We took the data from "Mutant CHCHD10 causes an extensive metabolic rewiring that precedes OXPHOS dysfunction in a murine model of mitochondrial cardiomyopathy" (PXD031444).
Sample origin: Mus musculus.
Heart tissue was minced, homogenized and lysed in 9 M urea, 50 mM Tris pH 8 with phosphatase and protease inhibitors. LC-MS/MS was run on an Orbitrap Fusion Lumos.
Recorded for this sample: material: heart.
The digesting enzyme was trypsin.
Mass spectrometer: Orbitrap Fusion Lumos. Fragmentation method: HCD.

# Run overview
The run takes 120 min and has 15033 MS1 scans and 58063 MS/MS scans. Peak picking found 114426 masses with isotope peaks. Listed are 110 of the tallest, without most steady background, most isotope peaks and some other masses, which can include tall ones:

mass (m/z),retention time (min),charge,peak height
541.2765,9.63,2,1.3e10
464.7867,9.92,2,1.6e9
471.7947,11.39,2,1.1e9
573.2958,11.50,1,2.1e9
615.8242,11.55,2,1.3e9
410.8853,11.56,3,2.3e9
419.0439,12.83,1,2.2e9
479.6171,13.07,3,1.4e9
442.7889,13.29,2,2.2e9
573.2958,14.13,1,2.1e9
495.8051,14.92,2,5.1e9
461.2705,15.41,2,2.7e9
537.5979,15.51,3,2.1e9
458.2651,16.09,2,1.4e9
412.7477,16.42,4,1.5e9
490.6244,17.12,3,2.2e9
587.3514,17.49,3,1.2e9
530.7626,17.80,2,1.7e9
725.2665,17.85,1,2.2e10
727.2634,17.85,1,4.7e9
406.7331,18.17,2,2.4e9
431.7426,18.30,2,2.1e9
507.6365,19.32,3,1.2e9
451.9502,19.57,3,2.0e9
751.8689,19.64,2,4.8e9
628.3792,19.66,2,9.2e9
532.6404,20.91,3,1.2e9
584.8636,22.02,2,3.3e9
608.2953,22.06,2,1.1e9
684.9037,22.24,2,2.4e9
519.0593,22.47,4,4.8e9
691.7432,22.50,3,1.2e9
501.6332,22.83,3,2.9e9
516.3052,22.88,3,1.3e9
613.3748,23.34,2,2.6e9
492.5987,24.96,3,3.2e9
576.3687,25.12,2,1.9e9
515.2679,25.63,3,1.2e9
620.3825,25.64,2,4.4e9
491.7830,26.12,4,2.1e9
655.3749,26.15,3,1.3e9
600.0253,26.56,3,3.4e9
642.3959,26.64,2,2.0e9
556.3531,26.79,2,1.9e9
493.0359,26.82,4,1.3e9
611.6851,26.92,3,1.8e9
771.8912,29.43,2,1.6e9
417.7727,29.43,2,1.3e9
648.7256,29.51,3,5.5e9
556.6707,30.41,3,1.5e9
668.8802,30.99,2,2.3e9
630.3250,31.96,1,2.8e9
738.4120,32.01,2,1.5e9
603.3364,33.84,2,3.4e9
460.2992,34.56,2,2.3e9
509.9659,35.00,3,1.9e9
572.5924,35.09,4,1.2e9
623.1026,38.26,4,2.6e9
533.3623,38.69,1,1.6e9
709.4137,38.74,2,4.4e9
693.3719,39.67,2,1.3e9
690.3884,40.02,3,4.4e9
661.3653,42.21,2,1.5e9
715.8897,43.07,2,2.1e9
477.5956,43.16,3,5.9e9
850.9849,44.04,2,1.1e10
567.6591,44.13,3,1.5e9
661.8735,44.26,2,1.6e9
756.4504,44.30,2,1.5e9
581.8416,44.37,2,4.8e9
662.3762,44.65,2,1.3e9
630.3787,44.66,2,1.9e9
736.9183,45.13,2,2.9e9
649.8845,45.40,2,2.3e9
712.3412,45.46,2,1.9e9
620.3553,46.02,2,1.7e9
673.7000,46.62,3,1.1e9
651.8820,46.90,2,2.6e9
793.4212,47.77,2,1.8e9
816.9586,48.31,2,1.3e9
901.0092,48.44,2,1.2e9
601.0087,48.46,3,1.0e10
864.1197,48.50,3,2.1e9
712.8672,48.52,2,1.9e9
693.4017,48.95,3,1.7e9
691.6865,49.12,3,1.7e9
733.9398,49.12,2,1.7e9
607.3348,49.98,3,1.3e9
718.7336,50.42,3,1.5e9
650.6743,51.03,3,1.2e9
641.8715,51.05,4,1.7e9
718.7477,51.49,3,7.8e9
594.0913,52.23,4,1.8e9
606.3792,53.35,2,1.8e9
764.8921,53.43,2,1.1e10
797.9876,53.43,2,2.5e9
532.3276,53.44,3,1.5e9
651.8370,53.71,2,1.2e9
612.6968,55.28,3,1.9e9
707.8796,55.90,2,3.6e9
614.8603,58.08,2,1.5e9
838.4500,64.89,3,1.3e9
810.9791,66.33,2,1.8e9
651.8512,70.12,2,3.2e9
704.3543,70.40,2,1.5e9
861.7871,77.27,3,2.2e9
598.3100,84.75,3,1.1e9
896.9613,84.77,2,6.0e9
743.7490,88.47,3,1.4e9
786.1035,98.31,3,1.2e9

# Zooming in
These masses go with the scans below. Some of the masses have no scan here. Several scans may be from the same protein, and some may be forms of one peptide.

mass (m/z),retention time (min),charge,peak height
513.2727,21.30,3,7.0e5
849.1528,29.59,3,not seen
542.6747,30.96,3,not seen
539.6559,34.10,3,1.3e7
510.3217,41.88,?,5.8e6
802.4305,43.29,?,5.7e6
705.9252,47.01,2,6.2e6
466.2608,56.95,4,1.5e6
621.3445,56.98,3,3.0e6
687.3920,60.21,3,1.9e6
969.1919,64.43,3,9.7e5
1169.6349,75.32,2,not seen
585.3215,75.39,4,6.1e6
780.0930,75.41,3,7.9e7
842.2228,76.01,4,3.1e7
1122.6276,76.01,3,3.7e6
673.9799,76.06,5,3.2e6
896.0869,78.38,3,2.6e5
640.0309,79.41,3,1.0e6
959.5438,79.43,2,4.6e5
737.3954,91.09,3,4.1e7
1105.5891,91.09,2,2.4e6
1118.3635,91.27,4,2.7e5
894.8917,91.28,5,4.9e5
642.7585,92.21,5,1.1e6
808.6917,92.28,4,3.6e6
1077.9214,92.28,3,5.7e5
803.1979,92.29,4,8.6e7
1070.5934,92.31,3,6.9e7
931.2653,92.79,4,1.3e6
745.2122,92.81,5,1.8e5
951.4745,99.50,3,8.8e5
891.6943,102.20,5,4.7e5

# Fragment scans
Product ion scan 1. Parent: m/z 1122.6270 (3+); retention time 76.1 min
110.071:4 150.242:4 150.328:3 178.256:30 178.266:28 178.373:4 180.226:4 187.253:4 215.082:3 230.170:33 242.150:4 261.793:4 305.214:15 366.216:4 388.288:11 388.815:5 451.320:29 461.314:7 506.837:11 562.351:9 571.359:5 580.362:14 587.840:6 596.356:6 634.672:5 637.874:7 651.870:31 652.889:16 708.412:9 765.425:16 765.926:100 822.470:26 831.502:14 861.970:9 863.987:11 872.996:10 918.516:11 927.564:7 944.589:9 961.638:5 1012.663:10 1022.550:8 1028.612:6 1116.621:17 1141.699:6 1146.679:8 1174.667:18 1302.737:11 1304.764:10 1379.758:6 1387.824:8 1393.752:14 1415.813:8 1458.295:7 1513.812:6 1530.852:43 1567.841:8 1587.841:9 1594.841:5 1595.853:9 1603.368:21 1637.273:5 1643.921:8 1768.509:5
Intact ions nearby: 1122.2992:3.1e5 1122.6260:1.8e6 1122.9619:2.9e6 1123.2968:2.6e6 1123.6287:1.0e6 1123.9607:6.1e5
Candidate: [TMTpro]-RIQEITEQLDITTSEYEK[TMTpro]EK[TMTpro], probability 0.99
Fragment assignments: internal-IQ at 242.150, cleaved tag at 305.214, y1 at 451.320, b1 at 461.314, y3^2+ at 506.837, y2-H2O at 562.351, y4^2+ at 571.359, y2 at 580.362, b7^2+ at 587.840, b8^2+ at 651.870, y5^2+ at 652.889, b9^2+ at 708.412, b10^2+ at 765.926, b11^2+ at 822.470, b4 at 831.502, y9^2+ at 861.970, b12-H2O^2+ at 863.987, b12^2+ at 872.996, y10^2+ at 918.516, b5-NH3 at 927.564, b5 at 944.589, y3 at 1012.663, b15-H2O^2+ at 1022.550, b6-NH3 at 1028.612, precursor-H2O^3+ at 1116.621, y4 at 1141.699, a7 at 1146.679, b7 at 1174.667, b8 at 1302.737, y5 at 1304.764, a9 at 1387.824, b18^2+ at 1393.752, b9 at 1415.813, b19^2+ at 1458.295, b10-NH3 at 1513.812, b10 at 1530.852, b11 at 1643.921

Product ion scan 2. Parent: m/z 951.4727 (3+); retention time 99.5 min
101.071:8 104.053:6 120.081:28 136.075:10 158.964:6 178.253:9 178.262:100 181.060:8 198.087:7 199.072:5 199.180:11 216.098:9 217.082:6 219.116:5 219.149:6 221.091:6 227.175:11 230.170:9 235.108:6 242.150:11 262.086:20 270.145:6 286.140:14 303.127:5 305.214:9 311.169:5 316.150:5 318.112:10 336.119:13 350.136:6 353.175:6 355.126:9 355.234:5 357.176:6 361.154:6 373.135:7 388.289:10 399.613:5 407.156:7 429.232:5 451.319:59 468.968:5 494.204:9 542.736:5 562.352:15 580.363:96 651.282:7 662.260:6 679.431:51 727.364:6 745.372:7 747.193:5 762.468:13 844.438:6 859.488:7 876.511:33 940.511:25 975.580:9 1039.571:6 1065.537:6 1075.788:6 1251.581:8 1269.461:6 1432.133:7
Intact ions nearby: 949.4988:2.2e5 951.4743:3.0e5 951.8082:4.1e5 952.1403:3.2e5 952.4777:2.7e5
Candidate: ILQSSSEVGYDAMLGDFVNM[Oxidation]VEK[TMTpro], probability 0.90
Fragment assignments: imm. Q at 101.071, imm. M at 104.053, imm. F at 120.081, imm. Y at 136.075, internal-QS-H2O at 198.087, internal-SE-H2O at 199.072, a2 at 199.180, internal-QS at 216.098, internal-SE at 217.082, internal-GY at 221.091, b2 at 227.175, internal-LQ at 242.150, internal-NM[Oxidation] at 262.086, internal-EVG at 286.140, cleaved tag at 305.214, internal-SEV at 316.150, internal-DAM at 318.112, internal-GYD at 336.119, internal-YDA at 350.136, b3 at 355.234, internal-VNM[Oxidation] at 361.154, internal-GYDA at 407.156, y1 at 451.319, y2-H2O at 562.352, y2 at 580.363, y3 at 679.431, b7-H2O at 727.364, b7 at 745.372, y4-CH4SO at 762.468, b8 at 844.438, y5-CH4SO at 876.511, y5 at 940.511, y6-CH4SO at 975.580, y6 at 1039.571

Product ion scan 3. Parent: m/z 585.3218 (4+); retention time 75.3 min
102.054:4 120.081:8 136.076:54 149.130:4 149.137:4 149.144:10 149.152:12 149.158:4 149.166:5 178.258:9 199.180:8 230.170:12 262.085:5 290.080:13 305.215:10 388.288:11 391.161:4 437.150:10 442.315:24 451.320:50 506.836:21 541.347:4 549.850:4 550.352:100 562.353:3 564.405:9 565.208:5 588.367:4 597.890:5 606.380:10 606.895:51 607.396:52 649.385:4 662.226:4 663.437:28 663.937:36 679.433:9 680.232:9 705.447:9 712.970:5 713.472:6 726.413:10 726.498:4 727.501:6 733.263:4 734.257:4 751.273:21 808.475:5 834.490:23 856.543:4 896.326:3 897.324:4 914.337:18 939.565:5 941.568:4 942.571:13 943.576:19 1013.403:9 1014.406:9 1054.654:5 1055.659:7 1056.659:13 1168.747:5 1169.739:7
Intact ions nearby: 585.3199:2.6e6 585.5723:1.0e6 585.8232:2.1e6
Candidate: C[Carbamidomethyl]EFQDAYVLLSEK[TMTpro]K[TMTpro], probability 0.99
Fragment assignments: imm. E at 102.054, imm. F at 120.081, imm. Y at 136.076, a2 at 262.085, b2 at 290.080, cleaved tag at 305.215, internal-FQD at 391.161, b3 at 437.150, y2^2+ at 442.315, y1 at 451.320, y3^2+ at 506.836, y4-H2O^2+ at 541.347, y4^2+ at 550.352, internal-EK[TMTpro] at 562.353, b4 at 565.208, y5-H2O^2+ at 597.890, y5^2+ at 606.895, y5^2+ M+1 at 607.396, internal-SEK[TMTpro] at 649.385, b5-H2O at 662.226, y6^2+ at 663.437, y6^2+ M+1 at 663.937, b5 at 680.232, y7^2+ at 712.970, y7^2+ M+1 at 713.472, b6-H2O at 733.263, b6 at 751.273, b7-H2O at 896.326, b7-H2O M+1 at 897.324, b7 at 914.337, b8 at 1013.403, b8 M+1 at 1014.406

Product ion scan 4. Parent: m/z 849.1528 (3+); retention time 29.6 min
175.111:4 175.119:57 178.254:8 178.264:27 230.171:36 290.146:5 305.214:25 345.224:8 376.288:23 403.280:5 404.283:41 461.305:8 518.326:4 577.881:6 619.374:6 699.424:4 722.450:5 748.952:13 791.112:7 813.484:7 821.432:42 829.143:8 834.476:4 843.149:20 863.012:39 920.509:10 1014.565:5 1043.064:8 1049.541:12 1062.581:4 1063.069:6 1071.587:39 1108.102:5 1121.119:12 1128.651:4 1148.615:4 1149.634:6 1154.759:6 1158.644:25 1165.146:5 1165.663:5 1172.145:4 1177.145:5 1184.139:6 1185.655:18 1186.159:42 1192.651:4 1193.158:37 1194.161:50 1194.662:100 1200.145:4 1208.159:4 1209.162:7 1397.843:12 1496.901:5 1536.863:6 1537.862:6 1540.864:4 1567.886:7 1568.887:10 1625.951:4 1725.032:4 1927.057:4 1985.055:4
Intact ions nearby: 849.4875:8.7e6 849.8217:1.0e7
Candidate: [TMTpro]-VGGTSDVEVNEK[TMTpro]K[TMTpro]DR, probability 0.99
Fragment assignments: y1 at 175.119, y2 at 290.146, cleaved tag at 305.214, a1 at 376.288, b1 at 404.283, b2 at 461.305, b3 at 518.326, y4^2+ at 577.881, b4 at 619.374, y6^2+ at 699.424, y3 at 722.450, y7^2+ at 748.952, y8^2+ at 813.484, b6 at 821.432, precursor-H2O^3+ at 843.149, y9^2+ at 863.012, b7 at 920.509, y12^2+ at 1014.565, y13^2+ at 1043.064, b8 at 1049.541, y14-H2O^2+ at 1062.581, y14-NH3^2+ at 1063.069, y14^2+ at 1071.587, b13^2+ at 1128.651, b9 at 1148.615, y4 at 1154.759, b14^2+ at 1186.159, y6 at 1397.843, y7 at 1496.901, y8 at 1625.951, y9 at 1725.032, y11 at 1927.057

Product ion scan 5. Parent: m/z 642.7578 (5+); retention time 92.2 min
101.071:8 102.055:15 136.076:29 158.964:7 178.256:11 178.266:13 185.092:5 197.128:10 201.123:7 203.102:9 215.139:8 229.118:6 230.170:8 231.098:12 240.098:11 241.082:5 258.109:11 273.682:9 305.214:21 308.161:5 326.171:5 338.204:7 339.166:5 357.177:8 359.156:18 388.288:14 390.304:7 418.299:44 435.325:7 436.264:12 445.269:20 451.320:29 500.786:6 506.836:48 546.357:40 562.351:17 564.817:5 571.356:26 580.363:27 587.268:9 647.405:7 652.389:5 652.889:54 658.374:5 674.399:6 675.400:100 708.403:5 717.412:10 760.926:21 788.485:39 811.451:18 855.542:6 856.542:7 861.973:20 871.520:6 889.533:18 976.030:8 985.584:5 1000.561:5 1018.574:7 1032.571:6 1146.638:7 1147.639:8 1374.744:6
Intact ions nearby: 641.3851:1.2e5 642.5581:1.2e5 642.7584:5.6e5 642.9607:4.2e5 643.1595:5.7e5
Relative to scan 1, this peptide measures about 156.11 Da lighter. Recurring here: that scan's y1, y2, y3^2+, y4^2+, y5^2+ and y9^2+. Moved by the same mass: that scan's b4 to 675.400 (b3 here), b5 to 788.485 (b4 here), b7 to 1018.574 (b6 here), b8 to 1146.638 (b7 here), b10 to 1374.744 (b9 here).
Candidate: [TMTpro]-IQEITEQLDITTSEYEK[TMTpro]EK[TMTpro], probability 0.99
Fragment assignments: imm. Q at 101.071, imm. E at 102.055, imm. Y at 136.076, internal-TT-H2O at 185.092, internal-IT-H2O at 197.128, internal-LD-CO at 201.123, internal-TT at 203.102, internal-IT at 215.139, internal-LD at 229.118, internal-TE at 231.098, internal-QE-H2O at 240.098, internal-QE at 258.109, cleaved tag at 305.214, internal-QLD at 357.177, internal-TEQ at 359.156, a1 at 390.304, b1 at 418.299, y1 at 451.320, y3^2+ at 506.836, b2 at 546.357, y2-H2O at 562.351, y4^2+ at 571.356, y2 at 580.363, a3 at 647.405, y5^2+ at 652.889, b3-NH3 at 658.374, b3 at 675.400, y6-H2O^2+ at 708.403, y6^2+ at 717.412, y7^2+ at 760.926, b4 at 788.485, y8^2+ at 811.451, y9^2+ at 861.973, b5-H2O at 871.520, b5 at 889.533, y11^2+ at 976.030, b6-H2O at 1000.561, b6 at 1018.574, y12^2+ at 1032.571, b7 at 1146.638, b7 M+1 at 1147.639, b9 at 1374.744

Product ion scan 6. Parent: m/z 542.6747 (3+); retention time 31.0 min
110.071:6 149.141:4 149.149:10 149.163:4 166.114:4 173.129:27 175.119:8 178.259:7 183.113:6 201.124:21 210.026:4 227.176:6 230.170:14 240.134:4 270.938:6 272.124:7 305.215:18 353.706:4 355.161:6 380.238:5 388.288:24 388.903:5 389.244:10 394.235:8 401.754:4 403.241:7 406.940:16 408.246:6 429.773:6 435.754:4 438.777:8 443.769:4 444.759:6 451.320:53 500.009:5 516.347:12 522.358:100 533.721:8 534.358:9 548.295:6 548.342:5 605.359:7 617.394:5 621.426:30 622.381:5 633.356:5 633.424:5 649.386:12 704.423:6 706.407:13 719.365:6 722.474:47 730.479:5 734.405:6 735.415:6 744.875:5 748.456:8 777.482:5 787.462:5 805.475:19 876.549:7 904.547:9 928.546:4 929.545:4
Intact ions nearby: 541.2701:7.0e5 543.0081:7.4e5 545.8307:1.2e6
Candidate: VTK[TMTpro]DGVTVAK[TMTpro], probability 0.99
Fragment assignments: a2 at 173.129, b2-H2O at 183.113, b2 at 201.124, internal-DGV at 272.124, cleaved tag at 305.215, b5-H2O^2+ at 394.235, b5^2+ at 403.241, b6-H2O^2+ at 443.769, y1 at 451.320, internal-TK[TMTpro]-H2O at 516.347, y2 at 522.358, internal-TK[TMTpro] at 534.358, internal-K[TMTpro]DG at 605.359, y3 at 621.426, b3 at 633.424, internal-TK[TMTpro]D at 649.386, internal-K[TMTpro]DGV at 704.423, internal-TK[TMTpro]DG at 706.407, y4 at 722.474, b4 at 748.456, a5 at 777.482, b5-H2O at 787.462, b5 at 805.475, a6 at 876.549, b6 at 904.547

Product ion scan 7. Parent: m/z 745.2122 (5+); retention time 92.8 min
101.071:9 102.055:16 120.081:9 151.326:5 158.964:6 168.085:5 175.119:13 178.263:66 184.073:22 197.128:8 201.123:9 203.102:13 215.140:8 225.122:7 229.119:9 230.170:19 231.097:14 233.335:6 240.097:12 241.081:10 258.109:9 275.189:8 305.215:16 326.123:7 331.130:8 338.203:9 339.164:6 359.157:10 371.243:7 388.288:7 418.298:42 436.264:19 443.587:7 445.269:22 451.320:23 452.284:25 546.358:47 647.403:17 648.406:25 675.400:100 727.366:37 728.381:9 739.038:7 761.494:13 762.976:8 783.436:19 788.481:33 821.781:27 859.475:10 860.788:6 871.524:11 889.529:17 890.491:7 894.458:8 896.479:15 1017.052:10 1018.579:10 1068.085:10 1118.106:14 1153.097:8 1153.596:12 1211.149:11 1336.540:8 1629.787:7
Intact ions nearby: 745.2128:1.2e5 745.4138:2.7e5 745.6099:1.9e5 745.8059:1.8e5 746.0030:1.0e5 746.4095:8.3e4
Relative to scan 5, this peptide measures about 512.27 Da heavier. The peaks in common include scan 5's b1, b2, b3, b4, b5 and b6. Moved by the same mass, divided by the ion's charge: that scan's y3^2+ to 762.976 (y7^2+ here), y7^2+ to 1017.052 (y11^2+ here), y9^2+ to 1118.106 (y13^2+ here).
Candidate: [TMTpro]-IQEITEQLDITTSEYEK[TMTpro]EK[TMTpro]LNER, probability 0.99
Fragment assignments: imm. Q at 101.071, imm. E at 102.055, y1 at 175.119, cleaved tag at 305.215, internal-TEQ at 359.157, b1 at 418.298, b2 at 546.358, a3 at 647.403, b3 at 675.400, y7^2+ at 762.976, y14^3+ at 783.436, b4 at 788.481, y15^3+ at 821.781, y16^3+ at 859.475, b5-H2O at 871.524, b5 at 889.529, y11^2+ at 1017.052, b6 at 1018.579, y13^2+ at 1118.106

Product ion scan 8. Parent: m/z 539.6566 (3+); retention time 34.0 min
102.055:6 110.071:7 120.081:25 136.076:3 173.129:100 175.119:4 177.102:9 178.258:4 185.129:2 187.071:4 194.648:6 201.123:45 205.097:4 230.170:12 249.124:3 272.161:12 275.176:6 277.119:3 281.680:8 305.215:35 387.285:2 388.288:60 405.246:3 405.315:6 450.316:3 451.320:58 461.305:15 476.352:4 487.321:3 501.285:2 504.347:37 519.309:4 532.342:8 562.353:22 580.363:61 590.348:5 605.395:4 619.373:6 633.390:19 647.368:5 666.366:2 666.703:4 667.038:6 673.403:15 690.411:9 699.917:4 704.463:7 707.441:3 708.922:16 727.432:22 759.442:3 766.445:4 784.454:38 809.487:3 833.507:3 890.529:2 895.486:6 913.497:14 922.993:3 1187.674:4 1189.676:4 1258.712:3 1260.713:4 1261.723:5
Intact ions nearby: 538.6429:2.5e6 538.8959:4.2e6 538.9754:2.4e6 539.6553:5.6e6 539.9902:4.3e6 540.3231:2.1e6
Candidate: SIAK[TMTpro]EGFEK[TMTpro], probability 0.99
Fragment assignments: imm. E at 102.055, imm. F at 120.081, a2 at 173.129, internal-GF-CO at 177.102, internal-IA at 185.129, internal-EG at 187.071, b2 at 201.123, internal-GF at 205.097, internal-FE-CO at 249.124, b3 at 272.161, internal-FE at 277.119, y2-H2O^2+ at 281.680, cleaved tag at 305.215, y1 at 451.320, internal-AK[TMTpro]-CO at 476.352, internal-AK[TMTpro] at 504.347, y2-H2O at 562.353, y2 at 580.363, internal-K[TMTpro]EG at 619.373, internal-AK[TMTpro]E at 633.390, y6^2+ at 673.403, internal-AK[TMTpro]EG at 690.411, y7-H2O^2+ at 699.917, b4 at 704.463, y7^2+ at 708.922, y3 at 727.432, y4-H2O at 766.445, y4 at 784.454, b5 at 833.507, b6 at 890.529, y5-H2O at 895.486, y5 at 913.497

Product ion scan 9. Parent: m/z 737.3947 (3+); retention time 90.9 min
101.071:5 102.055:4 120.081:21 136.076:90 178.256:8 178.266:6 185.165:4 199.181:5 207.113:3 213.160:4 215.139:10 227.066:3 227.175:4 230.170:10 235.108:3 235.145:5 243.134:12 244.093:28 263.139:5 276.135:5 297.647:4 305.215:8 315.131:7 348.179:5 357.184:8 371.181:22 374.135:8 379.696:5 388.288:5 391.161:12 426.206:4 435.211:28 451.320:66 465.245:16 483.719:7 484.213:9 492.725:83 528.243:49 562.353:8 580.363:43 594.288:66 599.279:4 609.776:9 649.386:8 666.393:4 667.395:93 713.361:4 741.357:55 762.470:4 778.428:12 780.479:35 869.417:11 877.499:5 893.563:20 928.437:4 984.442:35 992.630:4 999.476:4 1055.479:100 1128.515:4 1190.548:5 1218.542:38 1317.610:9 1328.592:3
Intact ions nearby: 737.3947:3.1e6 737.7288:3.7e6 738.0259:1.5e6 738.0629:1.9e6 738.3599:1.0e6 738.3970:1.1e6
Candidate: [TMTpro]-C[Carbamidomethyl]EFQDAYVLLSEK[TMTpro], probability 0.99
Fragment assignments: imm. Q at 101.071, imm. E at 102.055, imm. F at 120.081, imm. Y at 136.076, internal-VL-CO at 185.165, internal-LL-CO at 199.181, internal-AY-CO at 207.113, internal-VL at 213.160, internal-LL at 227.175, internal-AY at 235.108, internal-YV-CO at 235.145, internal-QD at 244.093, internal-YV at 263.139, internal-FQ at 276.135, cleaved tag at 305.215, internal-QDA at 315.131, internal-FQD at 391.161, y1 at 451.320, b1 at 465.245, y2-H2O at 562.353, y2 at 580.363, b2 at 594.288, y3-H2O at 649.386, y3 at 667.395, a3 at 713.361, b3 at 741.357, y4-H2O at 762.470, y4 at 780.479, b4 at 869.417, y5 at 893.563, b5 at 984.442, y6 at 992.630, b6 at 1055.479, a7 at 1190.548, b7 at 1218.542, b8 at 1317.610

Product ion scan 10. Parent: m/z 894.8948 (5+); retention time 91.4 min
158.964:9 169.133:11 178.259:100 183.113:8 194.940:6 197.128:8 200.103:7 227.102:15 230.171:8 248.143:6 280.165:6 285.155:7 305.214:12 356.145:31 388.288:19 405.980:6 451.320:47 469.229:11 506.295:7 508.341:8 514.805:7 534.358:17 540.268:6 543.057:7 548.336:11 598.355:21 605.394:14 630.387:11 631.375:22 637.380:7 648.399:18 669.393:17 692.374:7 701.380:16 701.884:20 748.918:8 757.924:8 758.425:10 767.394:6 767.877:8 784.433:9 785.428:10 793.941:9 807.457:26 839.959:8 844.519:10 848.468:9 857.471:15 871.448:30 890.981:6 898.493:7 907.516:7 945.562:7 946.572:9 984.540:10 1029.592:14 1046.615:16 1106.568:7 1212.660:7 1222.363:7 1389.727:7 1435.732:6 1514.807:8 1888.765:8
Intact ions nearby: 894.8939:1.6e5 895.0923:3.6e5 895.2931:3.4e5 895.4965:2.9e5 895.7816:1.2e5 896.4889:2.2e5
Candidate: QSK[TMTpro]PVTTPEEIAQVATISANGDK[TMTpro]DIGNIISDAM[Oxidation]K[TMTpro], probability 0.90
Fragment assignments: internal-IGN at 285.155, cleaved tag at 305.214, internal-PEE at 356.145, y1 at 451.320, internal-PEEI at 469.229, b7-H2O^2+ at 514.805, y2-CH4SO at 534.358, internal-PEEIA at 540.268, y2 at 598.355, y3-CH4SO at 605.394, b3-H2O at 630.387, b3-NH3 at 631.375, b3 at 648.399, y3 at 669.393, b10-H2O^2+ at 692.374, b10^2+ at 701.380, b10^2+ M+1 at 701.884, b11-H2O^2+ at 748.918, b11^2+ at 757.924, b11^2+ M+1 at 758.425, y4-NH3 at 767.394, y5-CH4SO at 807.457, b5 at 844.519, b13-H2O^2+ at 848.468, b13^2+ at 857.471, y5 at 871.448, b14-NH3^2+ at 898.493, b6 at 945.562, y6 at 984.540, b7-NH3 at 1029.592, b7 at 1046.615

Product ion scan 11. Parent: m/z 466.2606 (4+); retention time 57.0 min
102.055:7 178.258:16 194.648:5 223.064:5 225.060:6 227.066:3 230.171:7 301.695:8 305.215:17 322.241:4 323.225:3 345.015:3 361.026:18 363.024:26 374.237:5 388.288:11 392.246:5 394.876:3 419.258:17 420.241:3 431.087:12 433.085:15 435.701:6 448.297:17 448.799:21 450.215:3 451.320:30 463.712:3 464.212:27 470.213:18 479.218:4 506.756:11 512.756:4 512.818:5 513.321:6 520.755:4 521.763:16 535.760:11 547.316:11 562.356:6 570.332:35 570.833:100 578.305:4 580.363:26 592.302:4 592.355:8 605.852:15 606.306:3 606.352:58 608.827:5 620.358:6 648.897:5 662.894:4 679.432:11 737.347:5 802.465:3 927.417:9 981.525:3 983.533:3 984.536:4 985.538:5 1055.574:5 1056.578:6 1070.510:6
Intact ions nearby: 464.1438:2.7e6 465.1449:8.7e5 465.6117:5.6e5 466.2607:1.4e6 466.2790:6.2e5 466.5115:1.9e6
Candidate: [TMTpro]-NAGVEGSLIVEK[TMTpro] plus a calcium ion in place of two protons (+37.947 Da), site not determined, probability 0.90
Fragment assignments: imm. E at 102.055, cleaved tag at 305.215, b1 at 419.258, y1 at 451.320, b3 at 547.316, y2-H2O at 562.356, y2 at 580.363, y8^2+ at 608.827, y3 at 679.432, b8 at 1070.510

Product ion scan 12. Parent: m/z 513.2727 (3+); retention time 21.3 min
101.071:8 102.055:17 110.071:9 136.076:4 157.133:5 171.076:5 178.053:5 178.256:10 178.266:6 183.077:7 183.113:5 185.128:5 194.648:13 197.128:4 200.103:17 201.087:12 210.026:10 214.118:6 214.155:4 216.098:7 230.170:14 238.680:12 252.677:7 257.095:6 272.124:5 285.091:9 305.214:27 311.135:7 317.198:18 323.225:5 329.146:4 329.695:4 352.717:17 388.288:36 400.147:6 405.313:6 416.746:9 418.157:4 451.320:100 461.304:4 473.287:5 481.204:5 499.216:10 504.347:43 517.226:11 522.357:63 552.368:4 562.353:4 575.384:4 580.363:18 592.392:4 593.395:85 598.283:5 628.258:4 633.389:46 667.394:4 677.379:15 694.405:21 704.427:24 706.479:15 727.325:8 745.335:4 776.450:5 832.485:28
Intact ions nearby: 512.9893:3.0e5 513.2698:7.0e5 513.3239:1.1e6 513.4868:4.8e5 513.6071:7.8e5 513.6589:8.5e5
Candidate: VGGTSDVEVNEK[TMTpro], probability 0.99
Fragment assignments: imm. E at 102.055, b3 at 214.118, internal-GGT at 216.098, cleaved tag at 305.214, y1 at 451.320, b6-H2O at 499.216, b6 at 517.226, y2-H2O at 562.353, y2 at 580.363, b7-H2O at 598.283, y3-NH3 at 677.379, y3 at 694.405, b8-H2O at 727.325, b8 at 745.335, y4-NH3 at 776.450

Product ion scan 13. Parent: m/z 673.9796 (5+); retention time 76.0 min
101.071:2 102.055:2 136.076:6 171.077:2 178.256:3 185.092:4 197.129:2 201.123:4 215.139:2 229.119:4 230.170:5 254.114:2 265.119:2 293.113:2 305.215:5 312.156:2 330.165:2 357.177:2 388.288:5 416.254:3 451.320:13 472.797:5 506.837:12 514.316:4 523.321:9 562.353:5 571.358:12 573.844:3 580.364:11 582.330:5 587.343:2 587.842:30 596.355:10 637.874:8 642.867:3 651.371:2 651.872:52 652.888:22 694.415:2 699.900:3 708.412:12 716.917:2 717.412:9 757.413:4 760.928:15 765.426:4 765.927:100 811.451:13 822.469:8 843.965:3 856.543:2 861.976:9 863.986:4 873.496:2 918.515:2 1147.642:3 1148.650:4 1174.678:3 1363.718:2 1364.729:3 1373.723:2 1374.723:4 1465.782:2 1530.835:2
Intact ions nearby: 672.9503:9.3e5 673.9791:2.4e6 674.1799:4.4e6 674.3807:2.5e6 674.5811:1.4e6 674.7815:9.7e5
Same neutral mass as scan 1, in a different charge state and at about the same time. The peaks in common include that scan's b11^2+, y1, y2, y3^2+, y4^2+, y5^2+, y9^2+ and y10^2+.
Candidate: [TMTpro]-RIQEITEQLDITTSEYEK[TMTpro]EK[TMTpro], probability 0.99
Fragment assignments: imm. Q at 101.071, imm. E at 102.055, imm. Y at 136.076, internal-IT-H2O at 197.129, internal-LD-CO at 201.123, internal-IT at 215.139, internal-LD at 229.119, internal-EY-CO at 265.119, internal-EY at 293.113, cleaved tag at 305.215, internal-DIT-H2O at 312.156, internal-DIT at 330.165, internal-QLD at 357.177, b4^2+ at 416.254, y1 at 451.320, b5^2+ at 472.797, y3^2+ at 506.837, b6-H2O^2+ at 514.316, b6^2+ at 523.321, y2-H2O at 562.353, y4^2+ at 571.358, y2 at 580.364, b7^2+ at 587.842, b8-H2O^2+ at 642.867, b8^2+ at 651.872, y5^2+ at 652.888, b9-NH3^2+ at 699.900, b9^2+ at 708.412, y6^2+ at 717.412, b10-NH3^2+ at 757.413, y7^2+ at 760.928, b10^2+ at 765.927, y8^2+ at 811.451, b11^2+ at 822.469, y9^2+ at 861.976, b12-H2O^2+ at 863.986, y10^2+ at 918.515, b7 at 1174.678, b10 at 1530.835

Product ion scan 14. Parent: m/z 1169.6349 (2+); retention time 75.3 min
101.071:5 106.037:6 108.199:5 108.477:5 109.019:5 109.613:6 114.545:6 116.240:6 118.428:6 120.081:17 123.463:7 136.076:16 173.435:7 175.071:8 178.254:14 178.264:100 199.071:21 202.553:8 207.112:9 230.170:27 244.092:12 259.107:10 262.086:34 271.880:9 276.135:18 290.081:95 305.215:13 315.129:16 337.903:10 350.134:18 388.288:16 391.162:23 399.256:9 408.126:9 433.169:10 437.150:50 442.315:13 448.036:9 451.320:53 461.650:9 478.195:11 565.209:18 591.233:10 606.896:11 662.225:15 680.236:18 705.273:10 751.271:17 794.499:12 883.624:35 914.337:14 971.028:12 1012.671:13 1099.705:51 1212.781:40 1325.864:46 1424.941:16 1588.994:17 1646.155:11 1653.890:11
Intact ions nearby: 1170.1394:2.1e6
Same neutral mass as scan 3, in a different charge state and at about the same time. Recurring here: that scan's b2, b3, b4, b5, b6, b7 and y1.
Candidate: C[Carbamidomethyl]EFQDAYVLLSEK[TMTpro]K[TMTpro], probability 0.99
Fragment assignments: imm. Q at 101.071, imm. F at 120.081, imm. Y at 136.076, internal-QD at 244.092, a2 at 262.086, internal-FQ at 276.135, b2 at 290.081, cleaved tag at 305.215, internal-QDA at 315.129, internal-DAY at 350.134, internal-FQD at 391.162, b3 at 437.150, y1 at 451.320, internal-QDAY at 478.195, b4 at 565.209, b5-H2O at 662.225, b5 at 680.236, b6 at 751.271, y8^2+ at 794.499, y2 at 883.624, b7 at 914.337, y3 at 1012.671, y4 at 1099.705, y5 at 1212.781, y6 at 1325.864, y7 at 1424.941

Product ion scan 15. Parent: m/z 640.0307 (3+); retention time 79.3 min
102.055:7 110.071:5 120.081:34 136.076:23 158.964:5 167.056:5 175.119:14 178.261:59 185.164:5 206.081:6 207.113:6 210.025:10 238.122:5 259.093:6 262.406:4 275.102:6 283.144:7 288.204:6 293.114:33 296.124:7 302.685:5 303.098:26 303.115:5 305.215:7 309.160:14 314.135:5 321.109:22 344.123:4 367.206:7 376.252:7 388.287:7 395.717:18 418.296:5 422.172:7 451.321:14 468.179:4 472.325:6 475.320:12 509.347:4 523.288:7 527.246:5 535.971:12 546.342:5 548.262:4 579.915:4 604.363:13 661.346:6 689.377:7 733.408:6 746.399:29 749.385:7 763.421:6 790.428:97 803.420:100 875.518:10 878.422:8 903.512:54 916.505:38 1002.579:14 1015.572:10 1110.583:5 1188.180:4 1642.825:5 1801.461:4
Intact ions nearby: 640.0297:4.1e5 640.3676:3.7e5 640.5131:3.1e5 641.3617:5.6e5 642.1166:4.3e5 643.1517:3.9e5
Candidate: [TMTpro]-AVEEGIVLGGGC[Carbamidomethyl]ALLR, probability 0.99
Fragment assignments: imm. E at 102.055, y1 at 175.119, internal-EE at 259.093, y2 at 288.204, cleaved tag at 305.215, b1 at 376.252, y4 at 472.325, b2 at 475.320, b3 at 604.363, y6 at 689.377, b4 at 733.408, y7 at 746.399, b5 at 790.428, y8 at 803.420, a6 at 875.518, b6 at 903.512, y9 at 916.505, b7 at 1002.579, y10 at 1015.572

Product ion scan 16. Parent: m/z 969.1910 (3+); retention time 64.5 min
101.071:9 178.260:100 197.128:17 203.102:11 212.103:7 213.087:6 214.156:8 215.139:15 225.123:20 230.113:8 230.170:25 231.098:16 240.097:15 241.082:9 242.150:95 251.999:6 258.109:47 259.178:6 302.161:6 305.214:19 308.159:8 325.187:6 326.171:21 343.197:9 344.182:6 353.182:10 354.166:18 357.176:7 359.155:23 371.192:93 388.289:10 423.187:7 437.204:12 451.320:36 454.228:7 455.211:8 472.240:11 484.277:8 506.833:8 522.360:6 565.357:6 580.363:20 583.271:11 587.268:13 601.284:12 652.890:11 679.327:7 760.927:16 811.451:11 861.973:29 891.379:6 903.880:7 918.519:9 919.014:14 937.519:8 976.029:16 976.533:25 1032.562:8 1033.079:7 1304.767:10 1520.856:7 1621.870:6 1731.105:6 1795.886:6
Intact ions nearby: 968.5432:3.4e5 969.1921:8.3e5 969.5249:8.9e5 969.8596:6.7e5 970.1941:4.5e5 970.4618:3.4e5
Relative to scan 5, the neutral mass is about 304.20 Da lighter. Shared peaks include that scan's y2, y3^2+, y5^2+, y7^2+, y8^2+, y9^2+, y11^2+ and y12^2+. Shifted by that mass: that scan's b2 to 242.150, b3 to 371.192, b4 to 484.277.
Candidate: IQEITEQLDITTSEYEK[TMTpro]EK[TMTpro], probability 0.99
Fragment assignments: imm. Q at 101.071, internal-IT-H2O at 197.128, internal-TT at 203.102, internal-TE-H2O at 213.087, a2 at 214.156, internal-IT at 215.139, b2-NH3 at 225.123, internal-QE-CO at 230.113, internal-TE at 231.098, internal-QE-H2O at 240.097, b2 at 242.150, internal-QE at 258.109, cleaved tag at 305.214, internal-EIT-H2O at 326.171, a3 at 343.197, internal-EIT at 344.182, b3-H2O at 353.182, b3-NH3 at 354.166, internal-QLD at 357.176, internal-TEQ at 359.155, b3 at 371.192, y1 at 451.320, internal-QEIT at 472.240, b4 at 484.277, y3^2+ at 506.833, y2 at 580.363, y5^2+ at 652.890, y7^2+ at 760.927, y8^2+ at 811.451, y9^2+ at 861.973, y10^2+ at 918.519, y10^2+ M+1 at 919.014, y11^2+ at 976.029, y11^2+ M+1 at 976.533, y12^2+ at 1032.562, y5 at 1304.767, y7 at 1520.856

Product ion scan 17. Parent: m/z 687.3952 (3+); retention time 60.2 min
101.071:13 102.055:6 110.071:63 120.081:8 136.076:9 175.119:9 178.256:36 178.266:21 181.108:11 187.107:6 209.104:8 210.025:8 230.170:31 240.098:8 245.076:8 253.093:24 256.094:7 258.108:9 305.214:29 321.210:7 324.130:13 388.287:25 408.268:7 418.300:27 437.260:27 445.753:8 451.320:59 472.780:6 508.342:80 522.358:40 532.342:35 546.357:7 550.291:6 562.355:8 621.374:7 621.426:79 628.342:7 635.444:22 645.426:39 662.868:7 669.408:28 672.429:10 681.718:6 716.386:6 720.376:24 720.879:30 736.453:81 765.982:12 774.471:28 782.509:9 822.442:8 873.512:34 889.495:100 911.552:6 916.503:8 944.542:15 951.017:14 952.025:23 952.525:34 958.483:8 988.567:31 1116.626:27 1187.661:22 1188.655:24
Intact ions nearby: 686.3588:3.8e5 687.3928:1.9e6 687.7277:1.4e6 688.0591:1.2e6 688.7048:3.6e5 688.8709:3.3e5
Candidate: [TMTpro]-LNLEDVQAHDLGK[TMTpro], probability 0.99
Fragment assignments: imm. Q at 101.071, imm. E at 102.055, imm. H at 110.071, internal-AH-CO at 181.108, internal-AH at 209.104, internal-ED at 245.076, internal-HD at 253.093, cleaved tag at 305.214, internal-AHD at 324.130, b1 at 418.300, y5^2+ at 437.260, y1 at 451.320, y6^2+ at 472.780, y2 at 508.342, b2 at 532.342, y3 at 621.426, b3 at 645.426, b9^2+ at 662.868, precursor-NH3^3+ at 681.718, b10^2+ at 720.376, b10^2+ M+1 at 720.879, y4 at 736.453, b4 at 774.471, y5 at 873.512, b5 at 889.495, y6 at 944.542, b6 at 988.567, b7 at 1116.626, b8 at 1187.661, b8 M+1 at 1188.655

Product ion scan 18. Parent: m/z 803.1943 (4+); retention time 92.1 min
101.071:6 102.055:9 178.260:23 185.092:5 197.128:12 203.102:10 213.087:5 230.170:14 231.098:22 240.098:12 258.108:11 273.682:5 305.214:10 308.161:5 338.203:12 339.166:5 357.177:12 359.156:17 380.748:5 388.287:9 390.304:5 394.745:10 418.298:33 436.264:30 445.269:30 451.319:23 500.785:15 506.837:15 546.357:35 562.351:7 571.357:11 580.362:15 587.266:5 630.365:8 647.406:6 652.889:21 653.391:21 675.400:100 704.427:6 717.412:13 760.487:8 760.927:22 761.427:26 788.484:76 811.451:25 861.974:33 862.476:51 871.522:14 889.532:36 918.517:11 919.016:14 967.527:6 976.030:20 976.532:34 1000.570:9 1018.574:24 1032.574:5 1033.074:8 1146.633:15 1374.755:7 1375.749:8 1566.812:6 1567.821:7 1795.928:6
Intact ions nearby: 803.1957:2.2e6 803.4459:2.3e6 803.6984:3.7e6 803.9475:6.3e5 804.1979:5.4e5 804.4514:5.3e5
The same neutral mass as scan 5, at another charge and at about the same time. Shared peaks include scan 5's y4^2+, y5^2+, y6^2+, y7^2+, y8^2+, y9^2+, y11^2+ and y12^2+.
Candidate: [TMTpro]-IQEITEQLDITTSEYEK[TMTpro]EK[TMTpro], probability 0.99
Fragment assignments: imm. Q at 101.071, imm. E at 102.055, internal-TT-H2O at 185.092, internal-TT at 203.102, internal-TE-H2O at 213.087, internal-TE at 231.098, internal-QE-H2O at 240.098, internal-QE at 258.108, cleaved tag at 305.214, internal-QLD at 357.177, internal-TEQ at 359.156, a1 at 390.304, b1 at 418.298, y1 at 451.319, y3^2+ at 506.837, b2 at 546.357, y2-H2O at 562.351, y4^2+ at 571.357, y2 at 580.362, a3 at 647.406, y5^2+ at 652.889, y5^2+ M+1 at 653.391, b3 at 675.400, y6^2+ at 717.412, a4 at 760.487, y7^2+ at 760.927, y7^2+ M+1 at 761.427, b4 at 788.484, y8^2+ at 811.451, y9^2+ at 861.974, y9^2+ M+1 at 862.476, b5-H2O at 871.522, b5 at 889.532, y10^2+ at 918.517, y10^2+ M+1 at 919.016, y11^2+ at 976.030, y11^2+ M+1 at 976.532, b6-H2O at 1000.570, b6 at 1018.574, y12^2+ at 1032.574, y12^2+ M+1 at 1033.074, b7 at 1146.633, b9 at 1374.755, b9 M+1 at 1375.749

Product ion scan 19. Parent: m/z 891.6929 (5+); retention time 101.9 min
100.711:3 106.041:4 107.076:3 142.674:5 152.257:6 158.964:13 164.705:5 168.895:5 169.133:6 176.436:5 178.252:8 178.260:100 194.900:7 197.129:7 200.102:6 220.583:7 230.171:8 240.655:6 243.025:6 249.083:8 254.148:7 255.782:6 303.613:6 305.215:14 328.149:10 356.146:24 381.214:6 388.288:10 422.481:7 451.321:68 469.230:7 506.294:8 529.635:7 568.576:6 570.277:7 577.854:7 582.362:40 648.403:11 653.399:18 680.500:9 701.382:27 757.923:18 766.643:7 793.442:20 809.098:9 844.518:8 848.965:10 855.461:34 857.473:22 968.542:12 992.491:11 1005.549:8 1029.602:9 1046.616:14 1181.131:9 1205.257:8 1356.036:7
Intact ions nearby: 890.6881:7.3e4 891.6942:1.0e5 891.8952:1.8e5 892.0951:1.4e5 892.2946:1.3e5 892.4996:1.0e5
Compared with scan 10, this peptide measures about 16.01 Da lighter. The peaks in common include scan 10's b3, b5, b7, b10^2+, b11^2+, b13^2+ and y1. Shifted by that mass: that scan's y3 to 653.399, y6 to 968.542.
Candidate: QSK[TMTpro]PVTTPEEIAQVATISANGDK[TMTpro]DIGNIISDAMK[TMTpro], probability 0.90
Fragment assignments: internal-PV-CO at 169.133, internal-PV at 197.129, internal-AQ at 200.102, cleaved tag at 305.215, internal-TPE at 328.149, internal-PEE at 356.146, y1 at 451.321, internal-PEEI at 469.230, y2 at 582.362, b3 at 648.403, y3 at 653.399, b10^2+ at 701.382, b11^2+ at 757.923, b12^2+ at 793.442, b5 at 844.518, b13-NH3^2+ at 848.965, y5 at 855.461, b13^2+ at 857.473, y6 at 968.542, b7 at 1046.616

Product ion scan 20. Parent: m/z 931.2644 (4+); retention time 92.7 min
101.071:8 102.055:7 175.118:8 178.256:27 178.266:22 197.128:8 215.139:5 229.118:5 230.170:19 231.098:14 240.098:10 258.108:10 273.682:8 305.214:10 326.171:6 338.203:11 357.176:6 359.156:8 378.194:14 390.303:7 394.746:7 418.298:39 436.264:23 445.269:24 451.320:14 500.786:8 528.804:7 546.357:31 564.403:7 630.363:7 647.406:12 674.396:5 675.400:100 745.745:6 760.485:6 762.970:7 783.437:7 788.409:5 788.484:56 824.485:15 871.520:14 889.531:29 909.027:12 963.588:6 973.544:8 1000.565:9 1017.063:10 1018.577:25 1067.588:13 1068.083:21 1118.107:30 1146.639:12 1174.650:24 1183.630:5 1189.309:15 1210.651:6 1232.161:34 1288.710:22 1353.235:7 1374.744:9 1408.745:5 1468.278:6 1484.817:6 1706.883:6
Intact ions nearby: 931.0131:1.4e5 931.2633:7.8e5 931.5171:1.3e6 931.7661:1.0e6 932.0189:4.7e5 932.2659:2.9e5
Same neutral mass as scan 7, in a different charge state and at about the same time. Shared peaks include scan 7's b4, b5, b6, y1, y7^2+, y11^2+, y13^2+ and y14^3+.
Candidate: [TMTpro]-IQEITEQLDITTSEYEK[TMTpro]EK[TMTpro]LNER, probability 0.99
Fragment assignments: imm. Q at 101.071, imm. E at 102.055, y1 at 175.118, internal-IT-H2O at 197.128, internal-IT at 215.139, internal-LD at 229.118, internal-TE at 231.098, internal-QE-H2O at 240.098, internal-QE at 258.108, cleaved tag at 305.214, internal-QLD at 357.176, internal-TEQ at 359.156, a1 at 390.303, b1 at 418.298, b2 at 546.357, a3 at 647.406, b3 at 675.400, y13^3+ at 745.745, a4 at 760.485, y7^2+ at 762.970, y14^3+ at 783.437, b4 at 788.484, b5-H2O at 871.520, b5 at 889.531, y9^2+ at 909.027, y5 at 963.588, y10^2+ at 973.544, b6-H2O at 1000.565, y11^2+ at 1017.063, b6 at 1018.577, y12^2+ at 1067.588, y12^2+ M+1 at 1068.083, y13^2+ at 1118.107, b7 at 1146.639, y14^2+ at 1174.650, y15^2+ at 1232.161, y16^2+ at 1288.710, b9 at 1374.744, y18-NH3^2+ at 1408.745

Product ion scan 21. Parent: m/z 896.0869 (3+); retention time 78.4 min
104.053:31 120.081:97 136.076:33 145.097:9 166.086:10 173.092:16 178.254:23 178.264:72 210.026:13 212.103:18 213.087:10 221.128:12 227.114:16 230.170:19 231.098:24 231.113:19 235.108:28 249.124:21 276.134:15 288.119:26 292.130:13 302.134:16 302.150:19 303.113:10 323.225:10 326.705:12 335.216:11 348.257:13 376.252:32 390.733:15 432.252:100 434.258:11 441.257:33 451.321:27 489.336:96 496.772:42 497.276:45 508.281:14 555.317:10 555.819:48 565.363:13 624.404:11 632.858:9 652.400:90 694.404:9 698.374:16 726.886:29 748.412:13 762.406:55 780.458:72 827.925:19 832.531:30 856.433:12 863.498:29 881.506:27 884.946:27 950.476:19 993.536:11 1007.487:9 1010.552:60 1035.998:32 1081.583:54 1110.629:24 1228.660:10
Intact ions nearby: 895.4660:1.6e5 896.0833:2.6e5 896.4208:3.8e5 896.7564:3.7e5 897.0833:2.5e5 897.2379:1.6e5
Candidate: [TMTpro]-EEK[TMTpro]DPGMGAMGGMGGGMGGGM[Oxidation]F via the M+1 peak, probability 0.45; or [TMTpro]-EEK[TMTpro]DPGMGAMGGMGGGM[Oxidation]GGGMF via the M+1 peak, probability 0.40
Too few site-determining ions to place the modification firmly.
Fragment assignments (best match): imm. M at 104.053, imm. F at 120.081, y1 at 166.086, y2-CH4SO at 249.124, internal-GGMG at 303.113, b1 at 434.258, b4^2+ at 555.819, b6^2+ at 632.858, b7^2+ at 698.374, b8^2+ at 726.886, b9^2+ at 762.406, b10^2+ at 827.925, b11^2+ at 856.433, b12^2+ at 884.946, b15^2+ at 1007.487, b16^2+ at 1035.998, b4 at 1110.629

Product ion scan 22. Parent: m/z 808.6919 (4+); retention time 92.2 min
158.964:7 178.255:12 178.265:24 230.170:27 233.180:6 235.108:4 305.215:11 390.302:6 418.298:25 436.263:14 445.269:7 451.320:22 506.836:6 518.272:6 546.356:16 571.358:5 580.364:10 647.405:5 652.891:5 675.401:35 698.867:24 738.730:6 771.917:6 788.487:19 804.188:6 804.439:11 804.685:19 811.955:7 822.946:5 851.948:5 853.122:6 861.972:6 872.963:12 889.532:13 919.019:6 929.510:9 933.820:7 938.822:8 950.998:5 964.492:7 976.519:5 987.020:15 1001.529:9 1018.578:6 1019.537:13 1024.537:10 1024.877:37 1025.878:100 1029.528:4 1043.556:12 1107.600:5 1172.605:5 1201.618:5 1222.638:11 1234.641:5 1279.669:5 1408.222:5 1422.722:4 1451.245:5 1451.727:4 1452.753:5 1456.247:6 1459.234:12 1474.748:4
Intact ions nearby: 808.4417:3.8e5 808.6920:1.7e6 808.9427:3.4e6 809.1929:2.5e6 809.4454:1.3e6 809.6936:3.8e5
Compared with scan 5, the neutral mass is about 21.99 Da heavier. Shared peaks include that scan's b4, b5, b6, y1, y2, y3^2+, y4^2+ and y5^2+. Moved by the same mass, divided by the ion's charge: scan 5's y7^2+ to 771.917, y9^2+ to 872.963, y11^2+ to 987.020, y12^2+ to 1043.556.
Candidate: [TMTpro]-IQEITEQLDITTSEYEK[TMTpro]EK[TMTpro] with a sodium ion in place of a proton (+21.982 Da); the site is not settled, probability 0.90
Fragment assignments: cleaved tag at 305.215, a1 at 390.302, b1 at 418.298, y1 at 451.320, y3^2+ at 506.836, b2 at 546.356, y4^2+ at 571.358, y2 at 580.364, a3 at 647.405, y5^2+ at 652.891, b3 at 675.401, y13^3+ at 738.730, y7^2+ at 771.917, b4 at 788.487, precursor-H2O^4+ at 804.188, precursor-NH3^4+ at 804.439, precursor-NH3^4+ M+1 at 804.685, y16^3+ at 853.122, y9^2+ at 872.963, b5 at 889.532, y10^2+ at 929.510, y18^3+ at 938.822, y11^2+ at 987.020, b6 at 1018.578, y12^2+ at 1043.556, y13^2+ at 1107.600, y15^2+ at 1222.638

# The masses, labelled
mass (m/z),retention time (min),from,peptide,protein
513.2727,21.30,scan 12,VGGTSDVEVNEK[TMTpro],Hspd1
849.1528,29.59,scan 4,[TMTpro]-VGGTSDVEVNEK[TMTpro]K[TMTpro]DR,Hspd1
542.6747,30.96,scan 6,VTK[TMTpro]DGVTVAK[TMTpro],Hspd1
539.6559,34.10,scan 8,SIAK[TMTpro]EGFEK[TMTpro],Hspd1
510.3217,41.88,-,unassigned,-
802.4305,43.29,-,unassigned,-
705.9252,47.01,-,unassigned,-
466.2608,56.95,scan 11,[TMTpro]-NAGVEGSLIVEK[TMTpro] with a calcium ion in place of two protons (+37.947 Da); the site is not settled,Hspd1
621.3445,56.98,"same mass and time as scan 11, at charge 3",[TMTpro]-NAGVEGSLIVEK[TMTpro] with a calcium ion in place of two protons (+37.947 Da) (unlocalised),Hspd1
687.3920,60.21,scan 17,[TMTpro]-LNLEDVQAHDLGK[TMTpro],Hspd1
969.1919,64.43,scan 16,IQEITEQLDITTSEYEK[TMTpro]EK[TMTpro],Hspd1
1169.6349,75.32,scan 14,C[Carbamidomethyl]EFQDAYVLLSEK[TMTpro]K[TMTpro],Hspd1
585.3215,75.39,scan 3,C[Carbamidomethyl]EFQDAYVLLSEK[TMTpro]K[TMTpro],Hspd1
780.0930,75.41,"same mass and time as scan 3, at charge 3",C[Carbamidomethyl]EFQDAYVLLSEK[TMTpro]K[TMTpro],Hspd1
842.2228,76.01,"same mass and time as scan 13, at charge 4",[TMTpro]-RIQEITEQLDITTSEYEK[TMTpro]EK[TMTpro],Hspd1
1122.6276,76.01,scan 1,[TMTpro]-RIQEITEQLDITTSEYEK[TMTpro]EK[TMTpro],Hspd1
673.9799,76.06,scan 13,[TMTpro]-RIQEITEQLDITTSEYEK[TMTpro]EK[TMTpro],Hspd1
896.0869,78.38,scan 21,[TMTpro]-EEK[TMTpro]DPGMGAMGGMGGGMGGGM[Oxidation]F via the M+1 peak (site uncertain),Hspd1
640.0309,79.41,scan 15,[TMTpro]-AVEEGIVLGGGC[Carbamidomethyl]ALLR,Hspd1
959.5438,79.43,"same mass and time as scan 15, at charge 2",[TMTpro]-AVEEGIVLGGGC[Carbamidomethyl]ALLR,Hspd1
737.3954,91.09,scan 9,[TMTpro]-C[Carbamidomethyl]EFQDAYVLLSEK[TMTpro],Hspd1
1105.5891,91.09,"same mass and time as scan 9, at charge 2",[TMTpro]-C[Carbamidomethyl]EFQDAYVLLSEK[TMTpro],Hspd1
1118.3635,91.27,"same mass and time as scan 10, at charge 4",QSK[TMTpro]PVTTPEEIAQVATISANGDK[TMTpro]DIGNIISDAM[Oxidation]K[TMTpro],Hspd1
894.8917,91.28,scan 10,QSK[TMTpro]PVTTPEEIAQVATISANGDK[TMTpro]DIGNIISDAM[Oxidation]K[TMTpro],Hspd1
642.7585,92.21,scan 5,[TMTpro]-IQEITEQLDITTSEYEK[TMTpro]EK[TMTpro],Hspd1
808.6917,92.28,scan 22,"[TMTpro]-IQEITEQLDITTSEYEK[TMTpro]EK[TMTpro] plus a sodium ion in place of a proton (+21.982 Da), site not determined",Hspd1
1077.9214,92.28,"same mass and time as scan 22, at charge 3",[TMTpro]-IQEITEQLDITTSEYEK[TMTpro]EK[TMTpro] + a sodium ion in place of a proton (+21.982 Da) (site open),Hspd1
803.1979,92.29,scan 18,[TMTpro]-IQEITEQLDITTSEYEK[TMTpro]EK[TMTpro],Hspd1
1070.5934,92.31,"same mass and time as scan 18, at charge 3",[TMTpro]-IQEITEQLDITTSEYEK[TMTpro]EK[TMTpro],Hspd1
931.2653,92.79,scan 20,[TMTpro]-IQEITEQLDITTSEYEK[TMTpro]EK[TMTpro]LNER,Hspd1
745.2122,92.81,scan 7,[TMTpro]-IQEITEQLDITTSEYEK[TMTpro]EK[TMTpro]LNER,Hspd1
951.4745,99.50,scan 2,ILQSSSEVGYDAMLGDFVNM[Oxidation]VEK[TMTpro],Hspd1
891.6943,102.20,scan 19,QSK[TMTpro]PVTTPEEIAQVATISANGDK[TMTpro]DIGNIISDAMK[TMTpro],Hspd1

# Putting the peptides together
- Scans 1, 2, 3, 4, 5, 6, 7, 8, 9, 10, 11, 12, 13, 14, 15, 16, 17, 18, 19, 20, 21 and 22: 15 peptides of 60 kDa heat shock protein, mitochondrial (Hspd1, P63038). These scans cover residues 73-82, 122-130, 158-191, 237-250, 332-344, 370-393, 406-420, 431-446, 482-516 and 552-573 of its 573 residues.